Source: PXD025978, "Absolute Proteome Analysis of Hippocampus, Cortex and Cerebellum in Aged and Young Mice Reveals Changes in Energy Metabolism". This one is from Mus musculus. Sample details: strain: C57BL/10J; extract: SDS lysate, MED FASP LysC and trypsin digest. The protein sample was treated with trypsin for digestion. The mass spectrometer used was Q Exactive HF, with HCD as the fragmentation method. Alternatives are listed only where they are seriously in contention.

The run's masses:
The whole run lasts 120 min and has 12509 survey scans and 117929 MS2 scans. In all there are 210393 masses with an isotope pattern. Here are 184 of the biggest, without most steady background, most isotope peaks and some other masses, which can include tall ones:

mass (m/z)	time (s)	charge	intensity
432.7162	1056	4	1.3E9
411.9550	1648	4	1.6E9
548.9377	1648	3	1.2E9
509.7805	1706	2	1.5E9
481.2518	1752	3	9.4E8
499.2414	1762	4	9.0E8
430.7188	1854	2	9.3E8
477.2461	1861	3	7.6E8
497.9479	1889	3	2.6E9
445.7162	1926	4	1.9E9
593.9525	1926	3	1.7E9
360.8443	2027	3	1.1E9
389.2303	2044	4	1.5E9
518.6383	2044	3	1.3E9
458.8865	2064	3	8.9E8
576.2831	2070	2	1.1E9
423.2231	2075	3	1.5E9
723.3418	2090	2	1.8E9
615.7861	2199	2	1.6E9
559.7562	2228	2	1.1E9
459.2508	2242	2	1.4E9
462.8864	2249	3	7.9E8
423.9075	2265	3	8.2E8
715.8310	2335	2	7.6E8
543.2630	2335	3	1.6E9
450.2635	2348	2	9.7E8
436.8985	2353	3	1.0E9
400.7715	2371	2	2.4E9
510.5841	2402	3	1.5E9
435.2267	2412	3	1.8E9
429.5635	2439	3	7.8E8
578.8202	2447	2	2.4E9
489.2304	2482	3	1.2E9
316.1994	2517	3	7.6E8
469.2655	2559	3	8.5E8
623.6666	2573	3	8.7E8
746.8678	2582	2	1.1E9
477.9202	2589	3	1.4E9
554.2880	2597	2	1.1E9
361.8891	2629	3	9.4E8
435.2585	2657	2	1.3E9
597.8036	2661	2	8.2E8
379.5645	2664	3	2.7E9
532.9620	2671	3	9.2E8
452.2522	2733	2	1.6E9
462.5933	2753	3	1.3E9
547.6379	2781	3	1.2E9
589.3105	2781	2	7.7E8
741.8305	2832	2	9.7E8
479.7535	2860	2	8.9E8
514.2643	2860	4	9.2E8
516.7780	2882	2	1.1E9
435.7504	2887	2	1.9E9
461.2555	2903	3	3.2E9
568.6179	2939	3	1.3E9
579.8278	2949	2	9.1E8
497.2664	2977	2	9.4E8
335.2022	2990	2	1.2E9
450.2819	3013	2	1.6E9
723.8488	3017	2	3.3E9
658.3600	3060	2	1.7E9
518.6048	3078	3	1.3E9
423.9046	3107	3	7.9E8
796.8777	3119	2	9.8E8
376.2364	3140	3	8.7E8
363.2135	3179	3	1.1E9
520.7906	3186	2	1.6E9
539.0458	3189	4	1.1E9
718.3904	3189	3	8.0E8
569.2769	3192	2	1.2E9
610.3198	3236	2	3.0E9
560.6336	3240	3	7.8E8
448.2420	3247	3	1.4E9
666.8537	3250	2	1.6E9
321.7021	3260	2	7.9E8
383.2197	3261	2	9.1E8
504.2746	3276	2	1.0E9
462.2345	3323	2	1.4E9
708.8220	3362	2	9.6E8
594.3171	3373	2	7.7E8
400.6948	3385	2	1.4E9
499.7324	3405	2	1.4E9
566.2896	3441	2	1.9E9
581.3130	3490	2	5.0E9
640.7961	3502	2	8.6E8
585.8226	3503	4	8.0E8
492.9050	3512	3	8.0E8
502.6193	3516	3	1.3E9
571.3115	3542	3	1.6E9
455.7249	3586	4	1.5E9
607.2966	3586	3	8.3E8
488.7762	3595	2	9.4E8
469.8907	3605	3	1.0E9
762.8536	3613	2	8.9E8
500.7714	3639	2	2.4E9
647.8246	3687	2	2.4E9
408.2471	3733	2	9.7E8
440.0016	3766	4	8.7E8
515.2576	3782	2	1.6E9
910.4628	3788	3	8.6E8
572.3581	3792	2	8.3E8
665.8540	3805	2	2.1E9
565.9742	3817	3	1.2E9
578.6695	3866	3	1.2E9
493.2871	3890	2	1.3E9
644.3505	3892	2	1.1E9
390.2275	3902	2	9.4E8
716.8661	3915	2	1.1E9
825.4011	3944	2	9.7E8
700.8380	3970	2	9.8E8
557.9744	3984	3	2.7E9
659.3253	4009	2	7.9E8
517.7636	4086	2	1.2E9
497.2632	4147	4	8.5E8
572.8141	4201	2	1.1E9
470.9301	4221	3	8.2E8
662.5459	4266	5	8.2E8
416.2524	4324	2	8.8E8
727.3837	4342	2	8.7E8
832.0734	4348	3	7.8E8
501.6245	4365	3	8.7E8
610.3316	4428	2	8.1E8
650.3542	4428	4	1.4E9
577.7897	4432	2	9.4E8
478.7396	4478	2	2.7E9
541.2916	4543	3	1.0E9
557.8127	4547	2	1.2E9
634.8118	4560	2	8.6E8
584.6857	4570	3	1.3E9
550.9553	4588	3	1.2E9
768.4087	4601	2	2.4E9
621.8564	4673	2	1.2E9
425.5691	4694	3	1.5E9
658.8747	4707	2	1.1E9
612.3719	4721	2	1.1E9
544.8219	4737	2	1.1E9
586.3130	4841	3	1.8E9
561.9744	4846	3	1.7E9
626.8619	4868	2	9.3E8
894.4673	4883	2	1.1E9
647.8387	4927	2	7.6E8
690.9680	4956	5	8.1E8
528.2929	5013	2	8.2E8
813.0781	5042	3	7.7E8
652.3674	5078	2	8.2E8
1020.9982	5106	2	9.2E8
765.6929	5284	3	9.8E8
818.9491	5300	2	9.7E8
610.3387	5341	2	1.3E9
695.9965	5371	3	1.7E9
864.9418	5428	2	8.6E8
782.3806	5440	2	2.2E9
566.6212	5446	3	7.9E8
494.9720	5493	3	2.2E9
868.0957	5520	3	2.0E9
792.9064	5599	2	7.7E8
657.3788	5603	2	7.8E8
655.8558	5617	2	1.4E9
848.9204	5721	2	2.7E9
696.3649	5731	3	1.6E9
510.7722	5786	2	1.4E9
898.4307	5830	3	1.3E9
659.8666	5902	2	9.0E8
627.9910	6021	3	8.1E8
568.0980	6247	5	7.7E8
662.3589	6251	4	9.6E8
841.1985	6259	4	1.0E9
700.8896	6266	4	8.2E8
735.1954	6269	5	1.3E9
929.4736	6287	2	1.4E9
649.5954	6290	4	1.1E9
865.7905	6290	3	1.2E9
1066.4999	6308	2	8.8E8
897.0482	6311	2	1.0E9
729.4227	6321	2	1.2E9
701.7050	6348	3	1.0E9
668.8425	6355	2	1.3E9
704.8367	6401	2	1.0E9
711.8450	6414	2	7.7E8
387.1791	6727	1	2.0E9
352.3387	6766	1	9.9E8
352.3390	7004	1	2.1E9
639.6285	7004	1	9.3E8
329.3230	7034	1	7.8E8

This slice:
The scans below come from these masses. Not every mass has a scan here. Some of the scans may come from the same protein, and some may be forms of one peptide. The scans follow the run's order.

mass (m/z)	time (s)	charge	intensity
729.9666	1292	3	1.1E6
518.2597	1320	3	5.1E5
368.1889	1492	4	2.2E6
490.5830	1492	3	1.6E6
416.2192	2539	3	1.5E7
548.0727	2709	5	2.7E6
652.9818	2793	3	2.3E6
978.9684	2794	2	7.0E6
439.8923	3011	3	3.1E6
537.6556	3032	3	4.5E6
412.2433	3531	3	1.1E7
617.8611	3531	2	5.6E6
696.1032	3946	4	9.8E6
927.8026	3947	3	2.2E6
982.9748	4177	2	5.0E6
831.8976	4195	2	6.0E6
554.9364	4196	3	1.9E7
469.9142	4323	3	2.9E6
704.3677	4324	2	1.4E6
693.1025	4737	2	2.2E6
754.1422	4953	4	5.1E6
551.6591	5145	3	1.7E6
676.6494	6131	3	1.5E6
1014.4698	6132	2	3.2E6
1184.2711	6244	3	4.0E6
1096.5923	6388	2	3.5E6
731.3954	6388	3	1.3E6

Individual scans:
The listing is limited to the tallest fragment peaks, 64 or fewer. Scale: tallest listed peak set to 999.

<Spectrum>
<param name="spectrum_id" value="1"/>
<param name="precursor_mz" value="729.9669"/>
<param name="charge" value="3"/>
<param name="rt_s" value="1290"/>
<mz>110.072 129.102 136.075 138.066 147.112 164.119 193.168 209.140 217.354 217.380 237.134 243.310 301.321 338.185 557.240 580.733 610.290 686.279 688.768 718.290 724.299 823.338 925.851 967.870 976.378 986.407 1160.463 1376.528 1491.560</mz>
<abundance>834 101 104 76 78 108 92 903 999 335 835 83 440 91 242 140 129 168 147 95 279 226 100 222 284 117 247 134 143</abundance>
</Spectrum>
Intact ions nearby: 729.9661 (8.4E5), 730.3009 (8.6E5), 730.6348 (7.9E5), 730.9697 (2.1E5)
Hits: {"HVTSNASDSESSYHEYGCSK": "99%"}
From: a variant or close relative of Disks large homolog 1 (Dlg1, Q811D0)
Annotation:
209.140: a(2)
237.134: b(2)
110.072: immonium H
976.378: y(18)++
724.299: parent-NH3+++
1160.463: y(10)
557.240: y(5)
823.338: y(7)
967.870: y(18)-NH3++
686.279: y(6)
688.768: y(12)++
1491.560: y(13)
580.733: y(10)++
1376.528: y(12)
610.290: b(6)
986.407: y(8)
136.075: immonium Y
129.102: y(1)-H2O
925.851: y(17)++
338.185: b(3)
147.112: y(1)

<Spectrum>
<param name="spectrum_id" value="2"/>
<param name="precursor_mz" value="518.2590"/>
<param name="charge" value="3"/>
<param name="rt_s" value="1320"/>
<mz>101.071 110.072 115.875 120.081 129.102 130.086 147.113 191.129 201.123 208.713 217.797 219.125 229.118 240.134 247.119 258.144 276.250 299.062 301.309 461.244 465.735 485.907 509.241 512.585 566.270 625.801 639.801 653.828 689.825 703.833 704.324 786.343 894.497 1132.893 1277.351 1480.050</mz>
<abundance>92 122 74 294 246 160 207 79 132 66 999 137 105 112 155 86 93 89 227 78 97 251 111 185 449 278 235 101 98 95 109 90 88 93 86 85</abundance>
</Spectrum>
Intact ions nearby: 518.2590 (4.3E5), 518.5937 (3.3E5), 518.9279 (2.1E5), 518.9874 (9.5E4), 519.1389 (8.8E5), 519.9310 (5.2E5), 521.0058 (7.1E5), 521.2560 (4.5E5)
Hits: unassigned

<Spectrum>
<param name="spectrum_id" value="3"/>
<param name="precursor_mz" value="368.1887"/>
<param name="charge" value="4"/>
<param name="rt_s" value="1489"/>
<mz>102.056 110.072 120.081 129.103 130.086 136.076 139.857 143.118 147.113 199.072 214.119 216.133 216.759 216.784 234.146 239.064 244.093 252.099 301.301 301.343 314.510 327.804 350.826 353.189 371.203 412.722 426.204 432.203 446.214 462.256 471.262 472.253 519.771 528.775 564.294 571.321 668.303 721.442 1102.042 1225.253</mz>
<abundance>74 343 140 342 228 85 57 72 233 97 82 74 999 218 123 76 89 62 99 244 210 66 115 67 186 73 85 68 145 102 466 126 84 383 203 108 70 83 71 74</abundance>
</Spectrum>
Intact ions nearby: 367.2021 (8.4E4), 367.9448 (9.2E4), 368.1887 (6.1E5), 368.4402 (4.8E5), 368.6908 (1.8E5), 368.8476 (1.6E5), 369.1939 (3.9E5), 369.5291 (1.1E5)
Hits: {"VNEADVRDVTHSK": "99%"}
From: Disks large homolog 1 (Dlg1, Q811D0)
Annotation:
471.262: y(8)++
528.775: y(9)++
110.072: immonium H
129.103: y(1)-H2O
147.113: y(1)
130.086: y(1)-NH3
314.510: y(8)+++
564.294: y(10)++
371.203: y(3)
472.253: y(4)
234.146: y(2)
571.321: y(5)
462.256: y(8)-H2O++
244.093: int. NE
519.771: y(9)-H2O++
214.119: b(2)
216.133: y(2)-H2O
102.056: immonium E
412.722: y(7)-H2O++
353.189: y(3)-H2O

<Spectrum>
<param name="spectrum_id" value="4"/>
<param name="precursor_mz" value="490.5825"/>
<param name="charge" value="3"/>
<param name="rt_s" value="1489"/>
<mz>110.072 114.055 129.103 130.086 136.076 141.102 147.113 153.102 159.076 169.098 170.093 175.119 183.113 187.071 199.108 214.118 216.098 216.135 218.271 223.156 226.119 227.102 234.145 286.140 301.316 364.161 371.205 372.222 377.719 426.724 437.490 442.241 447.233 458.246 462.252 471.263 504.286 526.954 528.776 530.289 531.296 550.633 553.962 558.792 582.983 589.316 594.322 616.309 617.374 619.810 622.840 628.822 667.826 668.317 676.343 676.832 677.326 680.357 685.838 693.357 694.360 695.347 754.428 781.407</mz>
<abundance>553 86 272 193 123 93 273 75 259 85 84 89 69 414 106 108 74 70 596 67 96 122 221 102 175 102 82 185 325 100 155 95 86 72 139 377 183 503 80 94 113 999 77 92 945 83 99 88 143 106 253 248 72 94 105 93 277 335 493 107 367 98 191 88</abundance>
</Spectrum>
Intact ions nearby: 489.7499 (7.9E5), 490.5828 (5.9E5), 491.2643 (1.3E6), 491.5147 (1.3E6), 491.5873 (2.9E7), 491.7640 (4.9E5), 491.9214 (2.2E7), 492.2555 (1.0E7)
The same neutral mass as scan 3, at another charge and at about the same time. Recurring here: scan 3's b(2), y(1), y(2), y(3), y(8)++ and y(9)++.
Hits: {"VNEADVRDVTHSK": "99%"}
From: Disks large homolog 1 (Dlg1, Q811D0)
Annotation:
110.072: immonium H
685.838: y(12)++
471.263: y(8)++
677.326: y(12)-NH3++
147.113: y(1)
129.103: y(1)-H2O
628.822: y(11)++
234.145: y(2)
130.086: y(1)-NH3
462.252: y(8)-H2O++
214.118: b(2)
619.810: y(11)-H2O++
286.140: int. ADV
442.241: int. ADVR
676.832: y(12)-H2O++
371.205: y(3)
528.776: y(9)++
216.135: y(2)-H2O

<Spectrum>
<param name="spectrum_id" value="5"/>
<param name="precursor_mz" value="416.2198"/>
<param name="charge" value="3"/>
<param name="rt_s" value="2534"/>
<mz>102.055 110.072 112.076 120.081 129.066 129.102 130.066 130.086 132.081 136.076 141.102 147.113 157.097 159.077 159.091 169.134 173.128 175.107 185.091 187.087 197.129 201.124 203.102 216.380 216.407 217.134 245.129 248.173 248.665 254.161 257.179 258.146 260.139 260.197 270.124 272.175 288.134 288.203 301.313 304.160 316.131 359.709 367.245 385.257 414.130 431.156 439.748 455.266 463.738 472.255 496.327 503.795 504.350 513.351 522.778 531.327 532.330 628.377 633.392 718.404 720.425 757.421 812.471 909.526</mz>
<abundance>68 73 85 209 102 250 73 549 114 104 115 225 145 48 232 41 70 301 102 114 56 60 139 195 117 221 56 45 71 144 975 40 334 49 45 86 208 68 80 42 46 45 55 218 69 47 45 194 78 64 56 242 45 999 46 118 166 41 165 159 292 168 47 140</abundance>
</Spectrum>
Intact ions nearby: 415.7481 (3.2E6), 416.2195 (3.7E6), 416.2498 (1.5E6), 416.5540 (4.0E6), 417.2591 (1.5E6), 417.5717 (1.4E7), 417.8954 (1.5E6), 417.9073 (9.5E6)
Hits: {"TTTWEDPRLK": "99%"}
From: E3 ubiquitin-protein ligase NEDD4-like (Nedd4l, Q8CFI0)
Annotation:
513.351: y(4)
257.179: y(4)++
130.086: y(1)-NH3
260.139: int. TW-CO
175.107: a(2)
129.102: y(1)-H2O
159.091: immonium W
147.113: y(1)
288.134: int. TW
757.421: y(6)
254.161: int. PR
203.102: b(2)
185.091: b(2)-H2O
463.738: y(7)-NH3++
248.665: y(4)-NH3++
102.055: immonium E
472.255: y(7)++
496.327: y(4)-NH3
367.245: int. PRL
260.197: y(2)
431.156: int. WED
316.131: int. WE
522.778: y(8)++
270.124: int. TW-H2O
628.377: y(5)

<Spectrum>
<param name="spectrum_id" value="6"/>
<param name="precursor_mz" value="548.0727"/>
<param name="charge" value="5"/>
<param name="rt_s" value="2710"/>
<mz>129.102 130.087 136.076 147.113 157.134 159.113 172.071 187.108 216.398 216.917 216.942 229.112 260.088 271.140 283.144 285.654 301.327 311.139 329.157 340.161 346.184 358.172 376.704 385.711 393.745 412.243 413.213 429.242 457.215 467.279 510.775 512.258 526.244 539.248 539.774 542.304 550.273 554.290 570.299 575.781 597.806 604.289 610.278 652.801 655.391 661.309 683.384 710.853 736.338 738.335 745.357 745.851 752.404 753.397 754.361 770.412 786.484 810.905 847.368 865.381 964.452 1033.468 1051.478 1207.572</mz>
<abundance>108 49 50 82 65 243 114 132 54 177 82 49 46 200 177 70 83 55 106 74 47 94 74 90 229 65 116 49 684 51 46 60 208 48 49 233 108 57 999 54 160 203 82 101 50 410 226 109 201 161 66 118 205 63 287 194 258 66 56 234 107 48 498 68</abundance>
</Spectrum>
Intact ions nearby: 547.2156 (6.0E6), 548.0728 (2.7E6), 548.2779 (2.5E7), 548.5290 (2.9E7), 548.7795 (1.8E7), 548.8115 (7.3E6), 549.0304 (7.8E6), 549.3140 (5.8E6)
Hits: {"IHDLREQMMNSSVSSGSGSLRTSQK as its M+1 isotope": "55%"}
From: Disks large homolog 1 (Dlg1, Q811D0), if the peptide is right
Annotation:
597.806: y(12)++
129.102: y(1)-H2O
147.113: y(1)
512.258: b(8)++
554.290: y(11)++
130.087: y(1)-NH3
510.775: y(10)++

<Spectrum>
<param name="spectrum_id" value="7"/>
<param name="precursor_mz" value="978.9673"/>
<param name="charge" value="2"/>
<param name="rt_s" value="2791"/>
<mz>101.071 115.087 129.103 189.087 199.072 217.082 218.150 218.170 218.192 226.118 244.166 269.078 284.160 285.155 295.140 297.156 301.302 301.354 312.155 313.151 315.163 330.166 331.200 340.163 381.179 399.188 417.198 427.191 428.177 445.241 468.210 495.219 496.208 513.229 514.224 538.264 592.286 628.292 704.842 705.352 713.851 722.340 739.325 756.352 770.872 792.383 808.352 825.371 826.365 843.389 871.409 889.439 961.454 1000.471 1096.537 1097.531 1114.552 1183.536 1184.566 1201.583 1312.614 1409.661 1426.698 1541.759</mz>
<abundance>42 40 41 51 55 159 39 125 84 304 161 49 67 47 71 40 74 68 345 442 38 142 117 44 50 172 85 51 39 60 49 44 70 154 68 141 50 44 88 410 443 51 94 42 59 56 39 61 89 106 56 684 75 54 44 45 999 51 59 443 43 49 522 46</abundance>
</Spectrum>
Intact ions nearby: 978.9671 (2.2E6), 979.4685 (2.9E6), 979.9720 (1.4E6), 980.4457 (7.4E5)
Hits: {"DTLSNPQSPQPSPYNSPK": "99%"}
From: E3 ubiquitin-protein ligase NEDD4-like (Nedd4l, Q8CFI0)
Annotation:
1114.552: y(10)
889.439: y(8)
1426.698: y(13)
713.851: y(13)++
1201.583: y(11)
313.151: int. PQS
705.352: y(6)
312.155: b(3)-H2O
226.118: int. PQ
399.188: b(4)-H2O
244.166: y(2)
217.082: b(2)
513.229: b(5)-H2O
330.166: b(3)
538.264: int. PQSPQ
331.200: y(3)
843.389: b(8)
739.325: b(7)-NH3
826.365: b(8)-NH3
704.842: y(13)-H2O++
417.198: b(4)
295.140: int. PQS-H2O
825.371: b(8)-H2O
445.241: y(4)
1184.566: y(11)-NH3
770.872: y(14)++
792.383: y(7)
199.072: b(2)-H2O
1000.471: y(9)-NH3
427.191: int. SNPQ
189.087: a(2)
592.286: y(11)-H2O++
1409.661: y(13)-NH3
1097.531: y(10)-NH3
340.163: int. NPQ
628.292: b(6)
1096.537: y(10)-H2O
1312.614: y(12)-NH3
756.352: b(7)
101.071: immonium Q
129.103: y(1)-H2O
297.156: int. LSN-H2O
315.163: int. LSN

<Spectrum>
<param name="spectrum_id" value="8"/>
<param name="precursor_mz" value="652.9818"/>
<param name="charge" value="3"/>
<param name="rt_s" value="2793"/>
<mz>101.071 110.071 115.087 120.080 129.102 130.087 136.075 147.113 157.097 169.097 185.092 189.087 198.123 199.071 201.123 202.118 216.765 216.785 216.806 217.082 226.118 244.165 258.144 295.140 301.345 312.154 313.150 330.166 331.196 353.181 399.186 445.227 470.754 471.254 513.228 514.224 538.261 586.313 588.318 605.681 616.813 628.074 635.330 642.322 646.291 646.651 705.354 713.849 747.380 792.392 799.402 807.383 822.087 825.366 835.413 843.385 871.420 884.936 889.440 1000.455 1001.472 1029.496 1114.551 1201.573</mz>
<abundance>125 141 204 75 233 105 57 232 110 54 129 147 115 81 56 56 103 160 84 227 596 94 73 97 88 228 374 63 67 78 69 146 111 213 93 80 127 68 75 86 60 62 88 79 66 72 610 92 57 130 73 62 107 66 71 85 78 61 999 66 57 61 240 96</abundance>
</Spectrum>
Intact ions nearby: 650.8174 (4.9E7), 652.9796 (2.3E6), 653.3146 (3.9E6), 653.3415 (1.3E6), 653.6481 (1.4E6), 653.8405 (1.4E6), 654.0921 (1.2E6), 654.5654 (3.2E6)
Same neutral mass as scan 7, in a different charge state and at about the same time. The peaks in common include scan 7's y(2), y(3), y(6), y(7), y(8), y(10), y(11) and y(13)++.
Hits: {"DTLSNPQSPQPSPYNSPK": "99%"}
From: E3 ubiquitin-protein ligase NEDD4-like (Nedd4l, Q8CFI0)
Annotation:
889.440: y(8)
705.354: y(6)
226.118: int. PQ
313.150: int. PQS
1114.551: y(10)
129.102: y(1)-H2O
147.113: y(1)
312.154: b(3)-H2O
217.082: b(2)
189.087: a(2)
445.227: y(8)++
792.392: y(7)
185.092: int. SP
538.261: int. PQSPQ
101.071: immonium Q
198.123: int. PQ-CO
157.097: y(3)-H2O++
130.087: y(1)-NH3
295.140: int. PQS-H2O
1201.573: y(11)
244.165: y(2)
513.228: b(5)-H2O
713.849: y(13)++
843.385: b(8)
199.071: b(2)-H2O
871.420: y(8)-H2O
353.181: y(6)++
399.186: b(4)-H2O
331.196: y(3)
825.366: b(8)-H2O
330.166: b(3)
136.075: immonium Y
201.123: int. LS

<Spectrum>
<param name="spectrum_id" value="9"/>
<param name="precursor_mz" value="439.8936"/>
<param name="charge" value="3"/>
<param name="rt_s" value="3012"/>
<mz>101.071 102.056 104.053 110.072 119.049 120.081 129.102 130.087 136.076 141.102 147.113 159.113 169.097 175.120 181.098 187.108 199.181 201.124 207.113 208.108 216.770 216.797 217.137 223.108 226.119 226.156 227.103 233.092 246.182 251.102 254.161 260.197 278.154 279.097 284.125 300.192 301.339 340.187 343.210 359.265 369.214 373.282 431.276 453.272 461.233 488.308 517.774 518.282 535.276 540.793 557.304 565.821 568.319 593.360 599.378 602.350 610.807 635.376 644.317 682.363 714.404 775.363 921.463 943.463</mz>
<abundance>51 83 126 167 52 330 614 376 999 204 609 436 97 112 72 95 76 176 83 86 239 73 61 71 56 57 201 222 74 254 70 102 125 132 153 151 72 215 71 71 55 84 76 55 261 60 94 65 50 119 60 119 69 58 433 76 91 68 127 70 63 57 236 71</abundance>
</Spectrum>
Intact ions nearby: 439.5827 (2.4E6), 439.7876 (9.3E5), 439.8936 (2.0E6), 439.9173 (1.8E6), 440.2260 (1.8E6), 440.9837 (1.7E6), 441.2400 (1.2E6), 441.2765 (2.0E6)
Hits: {"PADIPNRFEMK": "99%"}
From: E3 ubiquitin-protein ligase NEDD4-like (Nedd4l, Q8CFI0)
Annotation:
129.102: y(1)-H2O
147.113: y(1)
130.087: y(1)-NH3
120.081: immonium F
461.233: y(7)++
921.463: y(7)
141.102: a(2)
284.125: b(3)
644.317: int. PNRFE
104.053: immonium M
278.154: y(2)
169.097: b(2)
517.774: y(8)++
610.807: y(10)++
102.056: immonium E

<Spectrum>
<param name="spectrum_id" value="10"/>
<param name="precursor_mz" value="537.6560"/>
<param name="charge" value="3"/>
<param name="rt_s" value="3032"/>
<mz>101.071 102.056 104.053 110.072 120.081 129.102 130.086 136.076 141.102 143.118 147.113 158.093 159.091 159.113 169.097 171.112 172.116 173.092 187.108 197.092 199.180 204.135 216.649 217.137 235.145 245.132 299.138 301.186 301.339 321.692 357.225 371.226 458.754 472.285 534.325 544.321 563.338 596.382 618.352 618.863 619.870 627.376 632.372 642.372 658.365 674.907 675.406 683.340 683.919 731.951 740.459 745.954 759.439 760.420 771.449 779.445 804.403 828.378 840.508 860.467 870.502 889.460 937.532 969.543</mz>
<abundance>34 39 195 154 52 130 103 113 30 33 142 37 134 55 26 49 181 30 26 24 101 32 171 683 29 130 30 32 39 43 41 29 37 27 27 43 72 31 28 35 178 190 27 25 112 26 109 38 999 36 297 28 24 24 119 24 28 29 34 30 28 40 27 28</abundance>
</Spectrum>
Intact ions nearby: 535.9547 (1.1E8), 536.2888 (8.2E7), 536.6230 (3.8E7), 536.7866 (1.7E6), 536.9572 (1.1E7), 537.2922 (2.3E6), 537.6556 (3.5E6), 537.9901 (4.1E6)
Hits: {"MIIQRVVLNSRPGK": "99%"}
From: Prostaglandin reductase 2 (Ptgr2, Q8VDQ1)
Annotation:
683.919: y(12)++
217.137: a(2)
740.459: y(13)++
104.053: immonium M
627.376: y(11)++
147.113: y(1)
129.102: y(1)-H2O
245.132: b(2)
771.449: y(7)
658.365: y(6)
675.406: y(12)-NH3++
130.086: y(1)-NH3
321.692: b(5)++
544.321: y(5)
731.951: y(13)-NH3++
618.863: y(11)-NH3++
101.071: immonium Q
840.508: b(7)
301.186: y(3)
204.135: y(2)
371.226: b(6)++
534.325: b(9)++
187.108: y(2)-NH3
674.907: y(12)-H2O++
642.372: b(5)

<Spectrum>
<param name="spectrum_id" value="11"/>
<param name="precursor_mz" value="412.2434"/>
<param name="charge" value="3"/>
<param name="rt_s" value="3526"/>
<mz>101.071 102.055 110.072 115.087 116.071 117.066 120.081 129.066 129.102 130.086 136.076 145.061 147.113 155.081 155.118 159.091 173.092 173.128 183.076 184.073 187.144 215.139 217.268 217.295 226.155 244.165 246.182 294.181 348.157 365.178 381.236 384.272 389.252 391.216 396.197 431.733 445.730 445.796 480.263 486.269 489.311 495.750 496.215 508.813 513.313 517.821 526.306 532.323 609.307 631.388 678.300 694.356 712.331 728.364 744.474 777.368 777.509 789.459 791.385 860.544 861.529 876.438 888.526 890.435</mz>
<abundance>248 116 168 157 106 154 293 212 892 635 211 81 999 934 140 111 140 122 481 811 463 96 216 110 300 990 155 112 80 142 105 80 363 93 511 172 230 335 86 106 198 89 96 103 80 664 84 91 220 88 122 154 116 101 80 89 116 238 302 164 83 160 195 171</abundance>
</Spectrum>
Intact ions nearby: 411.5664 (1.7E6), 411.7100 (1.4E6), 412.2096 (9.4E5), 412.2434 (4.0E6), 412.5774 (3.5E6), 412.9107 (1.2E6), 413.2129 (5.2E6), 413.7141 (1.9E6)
Hits: {"EAGSIVRLYVK": "99%"}
From: Disks large homolog 1 (Dlg1, Q811D0)
Annotation:
147.113: y(1)
129.102: y(1)-H2O
517.821: y(9)++
130.086: y(1)-NH3
183.076: b(2)-H2O
389.252: y(6)++
445.796: y(7)++
136.076: immonium Y
489.311: y(8)++
246.182: y(2)
173.092: a(2)
102.055: a(1)
486.269: b(9)-H2O++
508.813: y(9)-H2O++
532.323: int. VRLY

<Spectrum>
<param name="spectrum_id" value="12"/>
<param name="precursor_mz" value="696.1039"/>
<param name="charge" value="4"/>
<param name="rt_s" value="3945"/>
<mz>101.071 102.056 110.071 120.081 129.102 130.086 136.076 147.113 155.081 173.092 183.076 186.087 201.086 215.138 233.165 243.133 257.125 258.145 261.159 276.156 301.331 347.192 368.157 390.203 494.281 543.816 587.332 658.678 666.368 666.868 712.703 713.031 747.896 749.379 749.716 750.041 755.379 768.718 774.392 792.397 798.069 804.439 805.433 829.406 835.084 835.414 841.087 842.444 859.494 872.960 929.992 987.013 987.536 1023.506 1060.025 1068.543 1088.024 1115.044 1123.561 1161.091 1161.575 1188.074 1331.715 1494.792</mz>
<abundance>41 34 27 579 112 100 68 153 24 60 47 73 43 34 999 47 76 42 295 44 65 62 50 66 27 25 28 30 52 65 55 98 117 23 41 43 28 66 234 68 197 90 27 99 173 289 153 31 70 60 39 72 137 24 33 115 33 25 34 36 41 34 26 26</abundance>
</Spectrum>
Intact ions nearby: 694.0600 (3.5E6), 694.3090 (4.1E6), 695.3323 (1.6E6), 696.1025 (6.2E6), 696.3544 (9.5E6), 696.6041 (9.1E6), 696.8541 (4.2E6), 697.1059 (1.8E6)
Hits: {"FIEAGQYNNHLYGTSVQSVRAVAEK": "99%"}
From: Disks large homolog 1 (Dlg1, Q811D0)
Annotation:
233.165: a(2)
120.081: immonium F
261.159: b(2)
774.392: y(21)+++
798.069: y(22)+++
147.113: y(1)
841.087: y(23)+++
747.896: y(14)++
1068.543: y(19)++
129.102: y(1)-H2O
130.086: y(1)-NH3
713.031: y(19)+++ isotope
804.439: y(15)++
257.125: int. AGQ
186.087: int. GQ
987.013: y(18)++
859.494: y(8)
136.076: immonium Y
390.203: b(3)
666.868: y(13)++ isotope
347.192: y(3)
173.092: int. EA-CO
872.960: y(16)++
712.703: y(19)+++
666.368: y(13)++
243.133: int. IE
183.076: int. EA-H2O
276.156: y(2)
201.086: int. EA
258.145: y(2)-H2O
101.071: immonium Q
929.992: y(17)++
1161.091: y(21)++
215.138: int. IE-CO
102.056: immonium E
1123.561: y(20)-H2O++
1060.025: y(19)-NH3++
755.379: y(20)+++
587.332: y(11)++
110.071: immonium H
494.281: y(9)++
1331.715: y(13)
1494.792: y(14)
543.816: y(10)++

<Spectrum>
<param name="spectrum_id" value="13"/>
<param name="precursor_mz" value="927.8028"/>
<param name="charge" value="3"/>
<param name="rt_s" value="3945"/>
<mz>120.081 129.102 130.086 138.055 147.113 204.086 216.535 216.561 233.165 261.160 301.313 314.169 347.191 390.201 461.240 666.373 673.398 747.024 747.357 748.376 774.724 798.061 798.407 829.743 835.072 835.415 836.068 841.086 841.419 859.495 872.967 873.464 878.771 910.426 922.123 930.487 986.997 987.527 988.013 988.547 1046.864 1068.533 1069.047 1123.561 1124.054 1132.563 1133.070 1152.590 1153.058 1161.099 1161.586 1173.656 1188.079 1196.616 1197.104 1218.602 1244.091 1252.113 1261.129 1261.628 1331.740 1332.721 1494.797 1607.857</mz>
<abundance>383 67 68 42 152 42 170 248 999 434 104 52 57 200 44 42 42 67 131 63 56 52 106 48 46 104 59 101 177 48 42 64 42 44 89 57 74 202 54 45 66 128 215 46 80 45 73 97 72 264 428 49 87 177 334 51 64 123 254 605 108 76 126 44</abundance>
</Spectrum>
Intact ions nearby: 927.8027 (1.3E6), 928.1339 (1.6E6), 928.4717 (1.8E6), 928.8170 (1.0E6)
Same neutral mass as scan 12, at another charge and at about the same time. Shared peaks include scan 12's y(13), y(13)++, y(14), y(16)++, y(18)++, y(19)++, y(21)++ and y(23)+++.
Hits: {"FIEAGQYNNHLYGTSVQSVRAVAEK": "99%"}
From: Disks large homolog 1 (Dlg1, Q811D0)
Annotation:
233.165: a(2)
1261.628: y(23)++ isotope
261.160: b(2)
120.081: immonium F
1161.099: y(21)++
1261.129: y(23)++
390.201: b(3)
1196.616: y(22)++
841.419: y(23)+++ isotope
147.113: y(1)
1068.533: y(19)++
1494.797: y(14)
1252.113: y(23)-H2O++
1331.740: y(13)
841.086: y(23)+++
1152.590: y(21)-NH3++
922.123: parent-NH3+++
1188.079: y(22)-NH3++
1124.054: b(20)-H2O++
986.997: y(18)++
1133.070: b(20)++
130.086: y(1)-NH3
129.102: y(1)-H2O
873.464: y(16)++ isotope
347.191: y(3)
314.169: int. IEA
1173.656: y(11)
859.495: y(8)
1123.561: y(20)-H2O++
1132.563: y(20)++
1607.857: y(15)
461.240: b(4)
673.398: y(6)
872.967: y(16)++
666.373: y(13)++

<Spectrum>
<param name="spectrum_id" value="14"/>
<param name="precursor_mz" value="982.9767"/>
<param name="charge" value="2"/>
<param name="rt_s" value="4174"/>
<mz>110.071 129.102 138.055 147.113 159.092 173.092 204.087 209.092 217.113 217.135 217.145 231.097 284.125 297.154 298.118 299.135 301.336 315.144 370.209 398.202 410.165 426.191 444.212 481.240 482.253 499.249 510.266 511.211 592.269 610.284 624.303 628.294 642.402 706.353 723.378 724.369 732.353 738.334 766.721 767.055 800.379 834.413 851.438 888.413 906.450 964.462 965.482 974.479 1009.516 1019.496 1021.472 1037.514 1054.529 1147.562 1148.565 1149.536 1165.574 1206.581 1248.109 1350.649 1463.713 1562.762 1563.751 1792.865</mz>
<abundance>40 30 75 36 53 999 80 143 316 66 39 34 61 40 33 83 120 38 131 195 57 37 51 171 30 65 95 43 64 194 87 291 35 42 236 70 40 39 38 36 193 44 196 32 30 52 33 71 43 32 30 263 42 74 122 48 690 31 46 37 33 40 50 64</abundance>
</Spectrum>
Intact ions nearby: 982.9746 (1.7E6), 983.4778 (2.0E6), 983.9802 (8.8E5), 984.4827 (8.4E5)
Hits: unknown

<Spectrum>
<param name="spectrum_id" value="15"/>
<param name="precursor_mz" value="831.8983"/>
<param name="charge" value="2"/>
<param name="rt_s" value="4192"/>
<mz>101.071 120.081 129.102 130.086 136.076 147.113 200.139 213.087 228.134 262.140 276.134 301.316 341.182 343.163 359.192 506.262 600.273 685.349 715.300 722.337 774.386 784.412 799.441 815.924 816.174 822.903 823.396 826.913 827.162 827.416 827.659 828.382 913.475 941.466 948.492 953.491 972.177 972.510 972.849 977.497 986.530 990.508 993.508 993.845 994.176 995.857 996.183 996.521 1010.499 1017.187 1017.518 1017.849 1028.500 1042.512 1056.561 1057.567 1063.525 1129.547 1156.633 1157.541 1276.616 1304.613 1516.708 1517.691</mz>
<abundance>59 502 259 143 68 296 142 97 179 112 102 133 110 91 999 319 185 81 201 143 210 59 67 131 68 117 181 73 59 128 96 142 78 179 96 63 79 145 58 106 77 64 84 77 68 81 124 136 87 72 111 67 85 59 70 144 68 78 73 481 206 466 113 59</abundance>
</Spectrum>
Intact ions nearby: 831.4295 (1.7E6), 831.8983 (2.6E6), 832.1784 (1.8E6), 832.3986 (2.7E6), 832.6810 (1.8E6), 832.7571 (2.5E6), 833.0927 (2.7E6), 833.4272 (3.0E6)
Hits: {"DRVNDDLISEFPDK": "99%"}
From: Disks large homolog 1 (Dlg1, Q811D0)
Annotation:
359.192: y(3)
120.081: immonium F
1157.541: b(10)
1304.613: b(11)
506.262: y(4)
147.113: y(1)
129.102: y(1)-H2O
774.386: y(13)++
1276.616: a(11)
715.300: b(6)
600.273: b(5)
823.396: parent-NH3++
941.466: b(8)
130.086: y(1)-NH3
722.337: y(6)
828.382: b(7)
822.903: parent-H2O++
262.140: y(2)
341.182: y(3)-H2O
213.087: int. PD
948.492: y(8)
1010.499: b(9)-H2O
1028.500: b(9)
1129.547: a(10)
913.475: a(8)
1063.525: y(9)

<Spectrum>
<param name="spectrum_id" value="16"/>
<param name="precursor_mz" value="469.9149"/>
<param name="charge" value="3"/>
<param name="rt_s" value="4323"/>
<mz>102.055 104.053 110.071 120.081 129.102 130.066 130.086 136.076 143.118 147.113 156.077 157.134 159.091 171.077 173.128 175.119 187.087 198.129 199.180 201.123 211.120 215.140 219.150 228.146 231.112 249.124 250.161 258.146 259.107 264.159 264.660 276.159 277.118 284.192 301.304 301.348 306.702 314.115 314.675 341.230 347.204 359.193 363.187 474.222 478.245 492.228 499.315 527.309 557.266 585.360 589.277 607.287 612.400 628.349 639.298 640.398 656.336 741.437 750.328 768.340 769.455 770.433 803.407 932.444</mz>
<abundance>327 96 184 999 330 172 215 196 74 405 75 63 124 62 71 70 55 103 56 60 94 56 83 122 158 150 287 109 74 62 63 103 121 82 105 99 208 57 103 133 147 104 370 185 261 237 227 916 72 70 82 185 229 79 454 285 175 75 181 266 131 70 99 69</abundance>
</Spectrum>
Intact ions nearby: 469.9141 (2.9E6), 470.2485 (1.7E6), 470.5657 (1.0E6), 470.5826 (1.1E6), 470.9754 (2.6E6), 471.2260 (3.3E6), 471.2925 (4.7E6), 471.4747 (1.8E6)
Hits: {"ARLWIEFESEK": "99%"}
From: E3 ubiquitin-protein ligase NEDD4-like (Nedd4l, Q8CFI0)
Annotation:
120.081: immonium F
527.309: b(4)
639.298: y(5)
147.113: y(1)
363.187: y(3)
129.102: y(1)-H2O
102.055: immonium E
640.398: b(5)
768.340: y(6)
492.228: y(4)
612.400: a(5)
499.315: a(4)
130.086: y(1)-NH3
474.222: y(4)-H2O
750.328: y(6)-H2O
130.066: y(2)-NH3++
249.124: int. EF-CO
341.230: b(3)
159.091: immonium W
228.146: b(2)
277.118: int. EF
258.146: y(2)-H2O
276.159: y(2)
211.120: b(2)-NH3
259.107: int. EF-H2O
264.159: b(4)++
Probable second peptide in the scan: DGVREVFEMATR, 3+, precursor 470.57. Ions: y(1) 175.119, y(3) 347.204, y(4) 478.245, b(5) 557.266, y(5) 607.287, b(6) 656.336, b(7) 803.407, b(8) 932.444

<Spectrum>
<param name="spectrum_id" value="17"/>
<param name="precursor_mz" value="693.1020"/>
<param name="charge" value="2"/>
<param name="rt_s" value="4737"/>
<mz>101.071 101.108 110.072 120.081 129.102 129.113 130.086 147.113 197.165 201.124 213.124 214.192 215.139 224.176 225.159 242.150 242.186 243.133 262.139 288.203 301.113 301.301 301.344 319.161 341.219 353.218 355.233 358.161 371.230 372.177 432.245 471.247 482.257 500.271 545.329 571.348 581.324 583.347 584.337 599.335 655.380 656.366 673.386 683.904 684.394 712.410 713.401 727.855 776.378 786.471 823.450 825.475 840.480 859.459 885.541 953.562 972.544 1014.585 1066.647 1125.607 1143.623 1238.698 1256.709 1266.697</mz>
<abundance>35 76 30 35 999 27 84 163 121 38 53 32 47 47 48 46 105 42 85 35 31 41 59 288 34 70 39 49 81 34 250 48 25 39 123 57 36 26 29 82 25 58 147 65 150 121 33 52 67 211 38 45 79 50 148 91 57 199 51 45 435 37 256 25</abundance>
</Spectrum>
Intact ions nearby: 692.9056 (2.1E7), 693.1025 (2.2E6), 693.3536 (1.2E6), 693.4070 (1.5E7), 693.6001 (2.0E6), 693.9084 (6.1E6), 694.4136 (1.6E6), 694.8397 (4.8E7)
Hits: no peptide assigned

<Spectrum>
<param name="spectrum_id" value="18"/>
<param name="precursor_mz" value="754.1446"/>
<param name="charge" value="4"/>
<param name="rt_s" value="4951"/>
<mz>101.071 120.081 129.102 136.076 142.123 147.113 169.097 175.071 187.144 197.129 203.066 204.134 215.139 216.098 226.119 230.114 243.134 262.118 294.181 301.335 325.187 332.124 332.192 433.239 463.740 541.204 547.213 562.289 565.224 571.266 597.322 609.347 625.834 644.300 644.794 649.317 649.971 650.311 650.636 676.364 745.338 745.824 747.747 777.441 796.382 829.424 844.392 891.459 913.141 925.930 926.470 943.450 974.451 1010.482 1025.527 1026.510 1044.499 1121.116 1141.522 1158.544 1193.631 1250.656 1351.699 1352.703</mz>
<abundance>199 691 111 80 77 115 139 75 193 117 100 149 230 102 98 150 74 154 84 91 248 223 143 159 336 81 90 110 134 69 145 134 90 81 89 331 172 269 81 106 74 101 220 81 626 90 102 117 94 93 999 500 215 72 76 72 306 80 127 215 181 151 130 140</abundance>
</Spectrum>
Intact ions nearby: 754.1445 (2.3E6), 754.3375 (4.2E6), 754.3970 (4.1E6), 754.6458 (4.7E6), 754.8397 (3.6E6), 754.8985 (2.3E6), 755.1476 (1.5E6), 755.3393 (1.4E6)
Hits: {"ITQWEDPRLQNPAITGPAVPYSREFK": "90%"}
From: E3 ubiquitin-protein ligase NEDD4-like (Nedd4l, Q8CFI0)
Annotation:
926.470: y(7)
120.081: immonium F
463.740: y(7)++
325.187: b(3)-H2O
215.139: b(2)
747.747: y(20)+++
101.071: immonium Q
187.144: a(2)
1193.631: y(10)
1250.656: y(11)
230.114: int. TQ
597.322: y(10)++
1352.703: y(12) isotope
169.097: int. PA
609.347: int. PRLQN
1351.699: y(12)
197.129: b(2)-H2O
147.113: y(1)
129.102: y(1)-H2O
562.289: y(4)-NH3
676.364: y(12)++
226.119: int. GPA
829.424: y(6)
625.834: y(11)++
294.181: y(2)
1121.116: y(20)++
136.076: immonium Y
1025.527: y(8)
1026.510: b(8)

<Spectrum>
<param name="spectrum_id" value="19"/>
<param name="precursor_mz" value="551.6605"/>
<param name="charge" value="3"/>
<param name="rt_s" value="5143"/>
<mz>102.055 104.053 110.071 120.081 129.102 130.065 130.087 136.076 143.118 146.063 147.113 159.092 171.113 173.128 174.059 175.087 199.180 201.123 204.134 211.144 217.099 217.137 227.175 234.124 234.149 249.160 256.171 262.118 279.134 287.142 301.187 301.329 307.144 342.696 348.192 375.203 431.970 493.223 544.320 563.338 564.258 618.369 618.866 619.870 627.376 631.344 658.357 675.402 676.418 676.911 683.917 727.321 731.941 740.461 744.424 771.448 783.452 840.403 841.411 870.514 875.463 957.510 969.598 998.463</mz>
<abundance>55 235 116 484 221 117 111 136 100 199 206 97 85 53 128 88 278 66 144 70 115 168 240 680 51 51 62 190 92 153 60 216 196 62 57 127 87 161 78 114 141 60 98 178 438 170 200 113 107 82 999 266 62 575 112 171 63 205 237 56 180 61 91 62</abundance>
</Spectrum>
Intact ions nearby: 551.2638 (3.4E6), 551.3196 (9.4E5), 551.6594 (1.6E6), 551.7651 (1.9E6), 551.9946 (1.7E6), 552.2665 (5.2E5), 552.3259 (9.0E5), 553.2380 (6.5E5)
Compared with scan 10, the neutral mass is about 42.01 Da heavier. The peaks in common include scan 10's y(2), y(3), y(5), y(6), y(7), y(11)++, y(12)++ and y(13)++. Shifted by that mass, divided by the ion's charge: that scan's b(2) to 287.142, b(5)++ to 342.696.
Hits: {"(+42.01)-MIIQRVVLNSRPGK": "99%"}
From: Prostaglandin reductase 2 (Ptgr2, Q8VDQ1)
Annotation:
683.917: y(12)++
740.461: y(13)++
627.376: y(11)++
199.180: int. II-CO
227.175: int. II
104.053: immonium M
129.102: y(1)-H2O
147.113: y(1)
658.357: y(6)
146.063: a(1)
771.448: y(7)
287.142: b(2)
204.134: y(2)
174.059: b(1)
675.402: y(12)-NH3++
130.087: y(1)-NH3
618.866: y(11)-NH3++
544.320: y(5)
783.452: b(6)
731.941: y(13)-NH3++
342.696: b(5)++
301.187: y(3)
618.369: y(11)-H2O++
870.514: y(8)
Probable second peptide in the scan: NFLYAWCGK, 2+, precursor 551.26. Ions: b(2) 262.118, y(3) 307.144, b(3) 375.203, y(4) 493.223, y(5) 564.258, y(6) 727.321, y(7) 840.403

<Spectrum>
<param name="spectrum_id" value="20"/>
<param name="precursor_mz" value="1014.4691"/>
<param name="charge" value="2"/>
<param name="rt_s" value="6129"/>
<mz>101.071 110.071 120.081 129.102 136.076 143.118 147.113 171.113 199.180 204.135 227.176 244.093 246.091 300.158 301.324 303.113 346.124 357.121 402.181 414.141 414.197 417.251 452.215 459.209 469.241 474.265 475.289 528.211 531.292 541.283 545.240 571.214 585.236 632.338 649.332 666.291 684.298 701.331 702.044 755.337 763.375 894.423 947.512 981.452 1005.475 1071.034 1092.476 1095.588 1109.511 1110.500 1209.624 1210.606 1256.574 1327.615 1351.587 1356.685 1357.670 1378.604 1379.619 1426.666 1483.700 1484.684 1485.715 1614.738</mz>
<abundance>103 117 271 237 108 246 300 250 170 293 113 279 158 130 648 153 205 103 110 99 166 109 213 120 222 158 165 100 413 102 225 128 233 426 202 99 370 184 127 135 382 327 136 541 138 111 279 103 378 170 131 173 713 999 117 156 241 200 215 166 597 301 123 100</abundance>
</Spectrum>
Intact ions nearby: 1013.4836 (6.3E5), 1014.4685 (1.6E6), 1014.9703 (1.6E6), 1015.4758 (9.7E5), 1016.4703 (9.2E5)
Hits: {"GLENMGVAFQSMMTGGNVGK": "99%"}
From: Prostaglandin reductase 2 (Ptgr2, Q8VDQ1)
Annotation:
1327.615: y(13)
1256.574: y(12)
1483.700: y(15)
981.452: y(10)
632.338: y(7)
531.292: y(6)
763.375: y(8)
1109.511: y(11)
684.298: b(7)-NH3
894.423: y(9)
147.113: y(1)
204.135: y(2)
1092.476: y(11)-NH3
244.093: int. EN
120.081: immonium F
171.113: b(2)
143.118: a(2)
129.102: y(1)-H2O
585.236: b(6)-NH3
545.240: b(5)
1379.619: b(13)-H2O isotope
1378.604: b(13)-H2O
701.331: b(7)
1426.666: y(14)
414.197: b(4)
246.091: int. NM
474.265: y(5)
303.113: int. NMG
1005.475: parent-H2O++
755.337: b(8)-NH3
300.158: b(3)
402.181: int. NMGV
417.251: y(4)
101.071: immonium Q
528.211: b(5)-NH3
1614.738: y(16)

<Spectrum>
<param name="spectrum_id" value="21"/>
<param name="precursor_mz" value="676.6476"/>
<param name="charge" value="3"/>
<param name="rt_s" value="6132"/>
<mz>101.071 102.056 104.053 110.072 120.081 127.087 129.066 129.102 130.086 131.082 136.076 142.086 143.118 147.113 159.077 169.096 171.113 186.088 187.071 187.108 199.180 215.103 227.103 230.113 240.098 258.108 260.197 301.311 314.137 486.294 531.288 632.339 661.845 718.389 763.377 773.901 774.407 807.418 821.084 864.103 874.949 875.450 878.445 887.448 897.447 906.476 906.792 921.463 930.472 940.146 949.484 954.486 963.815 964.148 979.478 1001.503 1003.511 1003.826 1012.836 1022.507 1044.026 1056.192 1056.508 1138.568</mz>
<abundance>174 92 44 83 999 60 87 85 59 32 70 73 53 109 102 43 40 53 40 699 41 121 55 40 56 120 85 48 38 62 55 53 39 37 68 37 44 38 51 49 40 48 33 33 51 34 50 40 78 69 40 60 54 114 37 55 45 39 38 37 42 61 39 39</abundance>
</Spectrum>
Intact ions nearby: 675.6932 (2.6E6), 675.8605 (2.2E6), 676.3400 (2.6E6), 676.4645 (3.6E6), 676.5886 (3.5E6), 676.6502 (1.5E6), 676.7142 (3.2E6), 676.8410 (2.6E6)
The same neutral mass as scan 20, in a different charge state and at about the same time. Recurring here: that scan's b(2), y(1), y(6), y(7) and y(8).
Hits: {"GLENMGVAFQSMMTGGNVGK": "90%"}
From: Prostaglandin reductase 2 (Ptgr2, Q8VDQ1)
Annotation:
120.081: immonium F
187.108: y(2)-NH3
101.071: immonium Q
147.113: y(1)
159.077: int. TG
102.056: immonium E
129.102: y(1)-H2O
763.377: y(8)
130.086: y(1)-NH3
531.288: y(6)
143.118: a(2)
632.339: y(7)
104.053: immonium M
171.113: b(2)
131.082: int. TG-CO

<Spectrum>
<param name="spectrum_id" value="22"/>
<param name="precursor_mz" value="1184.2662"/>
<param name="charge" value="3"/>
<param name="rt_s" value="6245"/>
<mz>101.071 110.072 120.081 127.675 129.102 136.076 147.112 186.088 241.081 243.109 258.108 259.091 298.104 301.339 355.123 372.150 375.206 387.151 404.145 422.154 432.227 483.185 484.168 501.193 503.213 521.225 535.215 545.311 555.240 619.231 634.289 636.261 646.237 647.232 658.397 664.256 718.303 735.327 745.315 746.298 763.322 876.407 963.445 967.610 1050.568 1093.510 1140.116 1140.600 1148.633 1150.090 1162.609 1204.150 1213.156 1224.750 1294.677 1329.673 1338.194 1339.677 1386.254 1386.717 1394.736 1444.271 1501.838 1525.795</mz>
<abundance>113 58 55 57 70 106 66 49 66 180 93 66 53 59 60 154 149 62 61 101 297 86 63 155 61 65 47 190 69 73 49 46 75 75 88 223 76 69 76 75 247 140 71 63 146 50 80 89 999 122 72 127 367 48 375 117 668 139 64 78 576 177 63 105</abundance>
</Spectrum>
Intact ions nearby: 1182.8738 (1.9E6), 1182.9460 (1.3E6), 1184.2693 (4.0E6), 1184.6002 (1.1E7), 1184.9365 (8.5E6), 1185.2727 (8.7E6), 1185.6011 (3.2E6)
Hits: {"GGQEEYVLSYEPVNQQEVNYTRPVIILGPMK": "99%"}
From: a variant or close relative of Disks large homolog 1 (Dlg1, Q811D0)
Annotation:
1148.633: y(20)++
1338.194: y(23)++
1394.736: y(24)++
1294.677: y(22)++
1213.156: y(21)++
432.227: y(4)
763.322: b(7)
664.256: b(6)
545.311: y(5)
243.109: b(3)
1444.271: y(25)++
501.193: b(5)
372.150: b(4)
375.206: y(3)
1050.568: y(18)++
876.407: b(8)
1204.150: y(21)-H2O++
1329.673: y(23)-NH3++
101.071: immonium Q
136.076: immonium Y
1525.795: y(26)++
422.154: int. EEY
258.108: int. QE
658.397: y(6)
483.185: b(5)-H2O
1140.116: y(20)-NH3++
745.315: b(7)-H2O
746.298: b(7)-NH3
647.232: b(6)-NH3
646.237: b(6)-H2O
963.445: b(9)
129.102: y(1)-H2O
735.327: a(7)
147.112: y(1)
259.091: int. EE
241.081: int. EE-H2O
521.225: int. EEYV
1501.838: y(13)
967.610: y(9)
484.168: b(5)-NH3
387.151: int. QEE
404.145: int. EEY-H2O
355.123: b(4)-NH3
186.088: int. GQ
1224.750: y(11)
636.261: a(6)

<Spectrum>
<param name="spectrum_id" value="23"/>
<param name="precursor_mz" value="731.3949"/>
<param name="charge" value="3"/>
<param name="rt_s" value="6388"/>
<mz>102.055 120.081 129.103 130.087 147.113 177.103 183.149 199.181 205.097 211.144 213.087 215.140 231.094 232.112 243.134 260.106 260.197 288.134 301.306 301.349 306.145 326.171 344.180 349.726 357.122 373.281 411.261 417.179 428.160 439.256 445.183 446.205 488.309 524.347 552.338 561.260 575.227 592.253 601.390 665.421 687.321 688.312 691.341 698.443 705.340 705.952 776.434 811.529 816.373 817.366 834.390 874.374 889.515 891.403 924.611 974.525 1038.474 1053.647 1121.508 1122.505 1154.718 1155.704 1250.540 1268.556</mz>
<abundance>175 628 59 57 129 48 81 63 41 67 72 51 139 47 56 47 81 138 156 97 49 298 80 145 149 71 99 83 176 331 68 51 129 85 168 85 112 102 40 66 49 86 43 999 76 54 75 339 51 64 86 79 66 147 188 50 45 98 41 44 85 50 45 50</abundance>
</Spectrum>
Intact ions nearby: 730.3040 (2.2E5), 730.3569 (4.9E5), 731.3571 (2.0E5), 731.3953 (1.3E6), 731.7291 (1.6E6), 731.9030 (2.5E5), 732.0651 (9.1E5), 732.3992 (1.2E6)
Hits: {"QMNAFLEGFTELLPIDLIK": "99%"}
From: E3 ubiquitin-protein ligase NEDD4-like (Nedd4l, Q8CFI0)
Annotation:
698.443: y(6)
120.081: immonium F
811.529: y(7)
439.256: int. LPID
326.171: int. PID
924.611: y(8)
428.160: b(4)-NH3
102.055: immonium E
552.338: int. PIDLI
357.122: b(3)-NH3
891.403: b(8)
349.726: y(6)++
288.134: int. GFT-H2O
147.113: y(1)
488.309: y(4)
575.227: b(5)-NH3
592.253: b(5)
1053.647: y(9)
688.312: b(6)-NH3
834.390: b(7)
260.197: y(2)
183.149: int. LP-CO
344.180: int. TEL
874.374: b(8)-NH3
705.340: b(6)
373.281: y(3)
445.183: b(4)
211.144: int. LP
129.103: y(1)-H2O
130.087: y(1)-NH3
243.134: int. LE
215.140: int. LE-CO
816.373: b(7)-H2O
1268.556: b(11)
687.321: b(6)-H2O
306.145: int. GFT
177.103: int. GF-CO
260.106: b(2)
232.112: a(2)
1250.540: b(11)-H2O
1038.474: b(9)
1122.505: b(10)-NH3
1121.508: b(10)-H2O
205.097: int. GF
601.390: y(5)

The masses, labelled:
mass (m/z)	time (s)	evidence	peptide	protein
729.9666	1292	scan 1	HVTSNASDSESSYHEYGCSK	a variant or close relative of Dlg1
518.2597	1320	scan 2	unknown	-
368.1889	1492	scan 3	VNEADVRDVTHSK	Dlg1
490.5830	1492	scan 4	VNEADVRDVTHSK	Dlg1
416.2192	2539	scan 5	TTTWEDPRLK	Nedd4l
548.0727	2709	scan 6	IHDLREQMMNSSVSSGSGSLRTSQK as its M+1 isotope (uncertain)	Dlg1, if the peptide is right
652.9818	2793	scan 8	DTLSNPQSPQPSPYNSPK	Nedd4l
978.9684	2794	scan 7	DTLSNPQSPQPSPYNSPK	Nedd4l
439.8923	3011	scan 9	PADIPNRFEMK	Nedd4l
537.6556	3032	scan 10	MIIQRVVLNSRPGK	Ptgr2
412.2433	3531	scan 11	EAGSIVRLYVK	Dlg1
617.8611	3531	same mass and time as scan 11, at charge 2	EAGSIVRLYVK	Dlg1
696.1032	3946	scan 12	FIEAGQYNNHLYGTSVQSVRAVAEK	Dlg1
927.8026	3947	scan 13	FIEAGQYNNHLYGTSVQSVRAVAEK	Dlg1
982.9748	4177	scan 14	unknown	-
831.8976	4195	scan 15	DRVNDDLISEFPDK	Dlg1
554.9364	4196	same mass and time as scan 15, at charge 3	DRVNDDLISEFPDK	Dlg1
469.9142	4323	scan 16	ARLWIEFESEK	Nedd4l
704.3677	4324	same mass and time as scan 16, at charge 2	ARLWIEFESEK	Nedd4l
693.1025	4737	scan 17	unknown	-
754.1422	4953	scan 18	ITQWEDPRLQNPAITGPAVPYSREFK	Nedd4l
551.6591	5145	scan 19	(+42.01)-MIIQRVVLNSRPGK	Ptgr2
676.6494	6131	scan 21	GLENMGVAFQSMMTGGNVGK	Ptgr2
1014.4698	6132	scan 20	GLENMGVAFQSMMTGGNVGK	Ptgr2
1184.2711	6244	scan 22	GGQEEYVLSYEPVNQQEVNYTRPVIILGPMK	a variant or close relative of Dlg1
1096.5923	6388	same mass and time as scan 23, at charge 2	QMNAFLEGFTELLPIDLIK	Nedd4l
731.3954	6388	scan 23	QMNAFLEGFTELLPIDLIK	Nedd4l

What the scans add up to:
- Scans 1, 3, 4, 11, 12, 13, 15 and 22: 6 peptides of Disks large homolog 1 (Dlg1, Q811D0) or of its close relatives. Scan 6 may belong here too.
- Scans 5, 7, 8, 9, 16, 18 and 23: 6 peptides of E3 ubiquitin-protein ligase NEDD4-like (Nedd4l, Q8CFI0). These scans cover residues 501-518, 551-560, 602-627, 640-650, 675-685 and 852-870 of its 1004 residues.
- Scans 10, 19, 20 and 21: 2 peptides of Prostaglandin reductase 2 (Ptgr2, Q8VDQ1). These scans cover residues 1-14 and 321-340 of its 351 residues.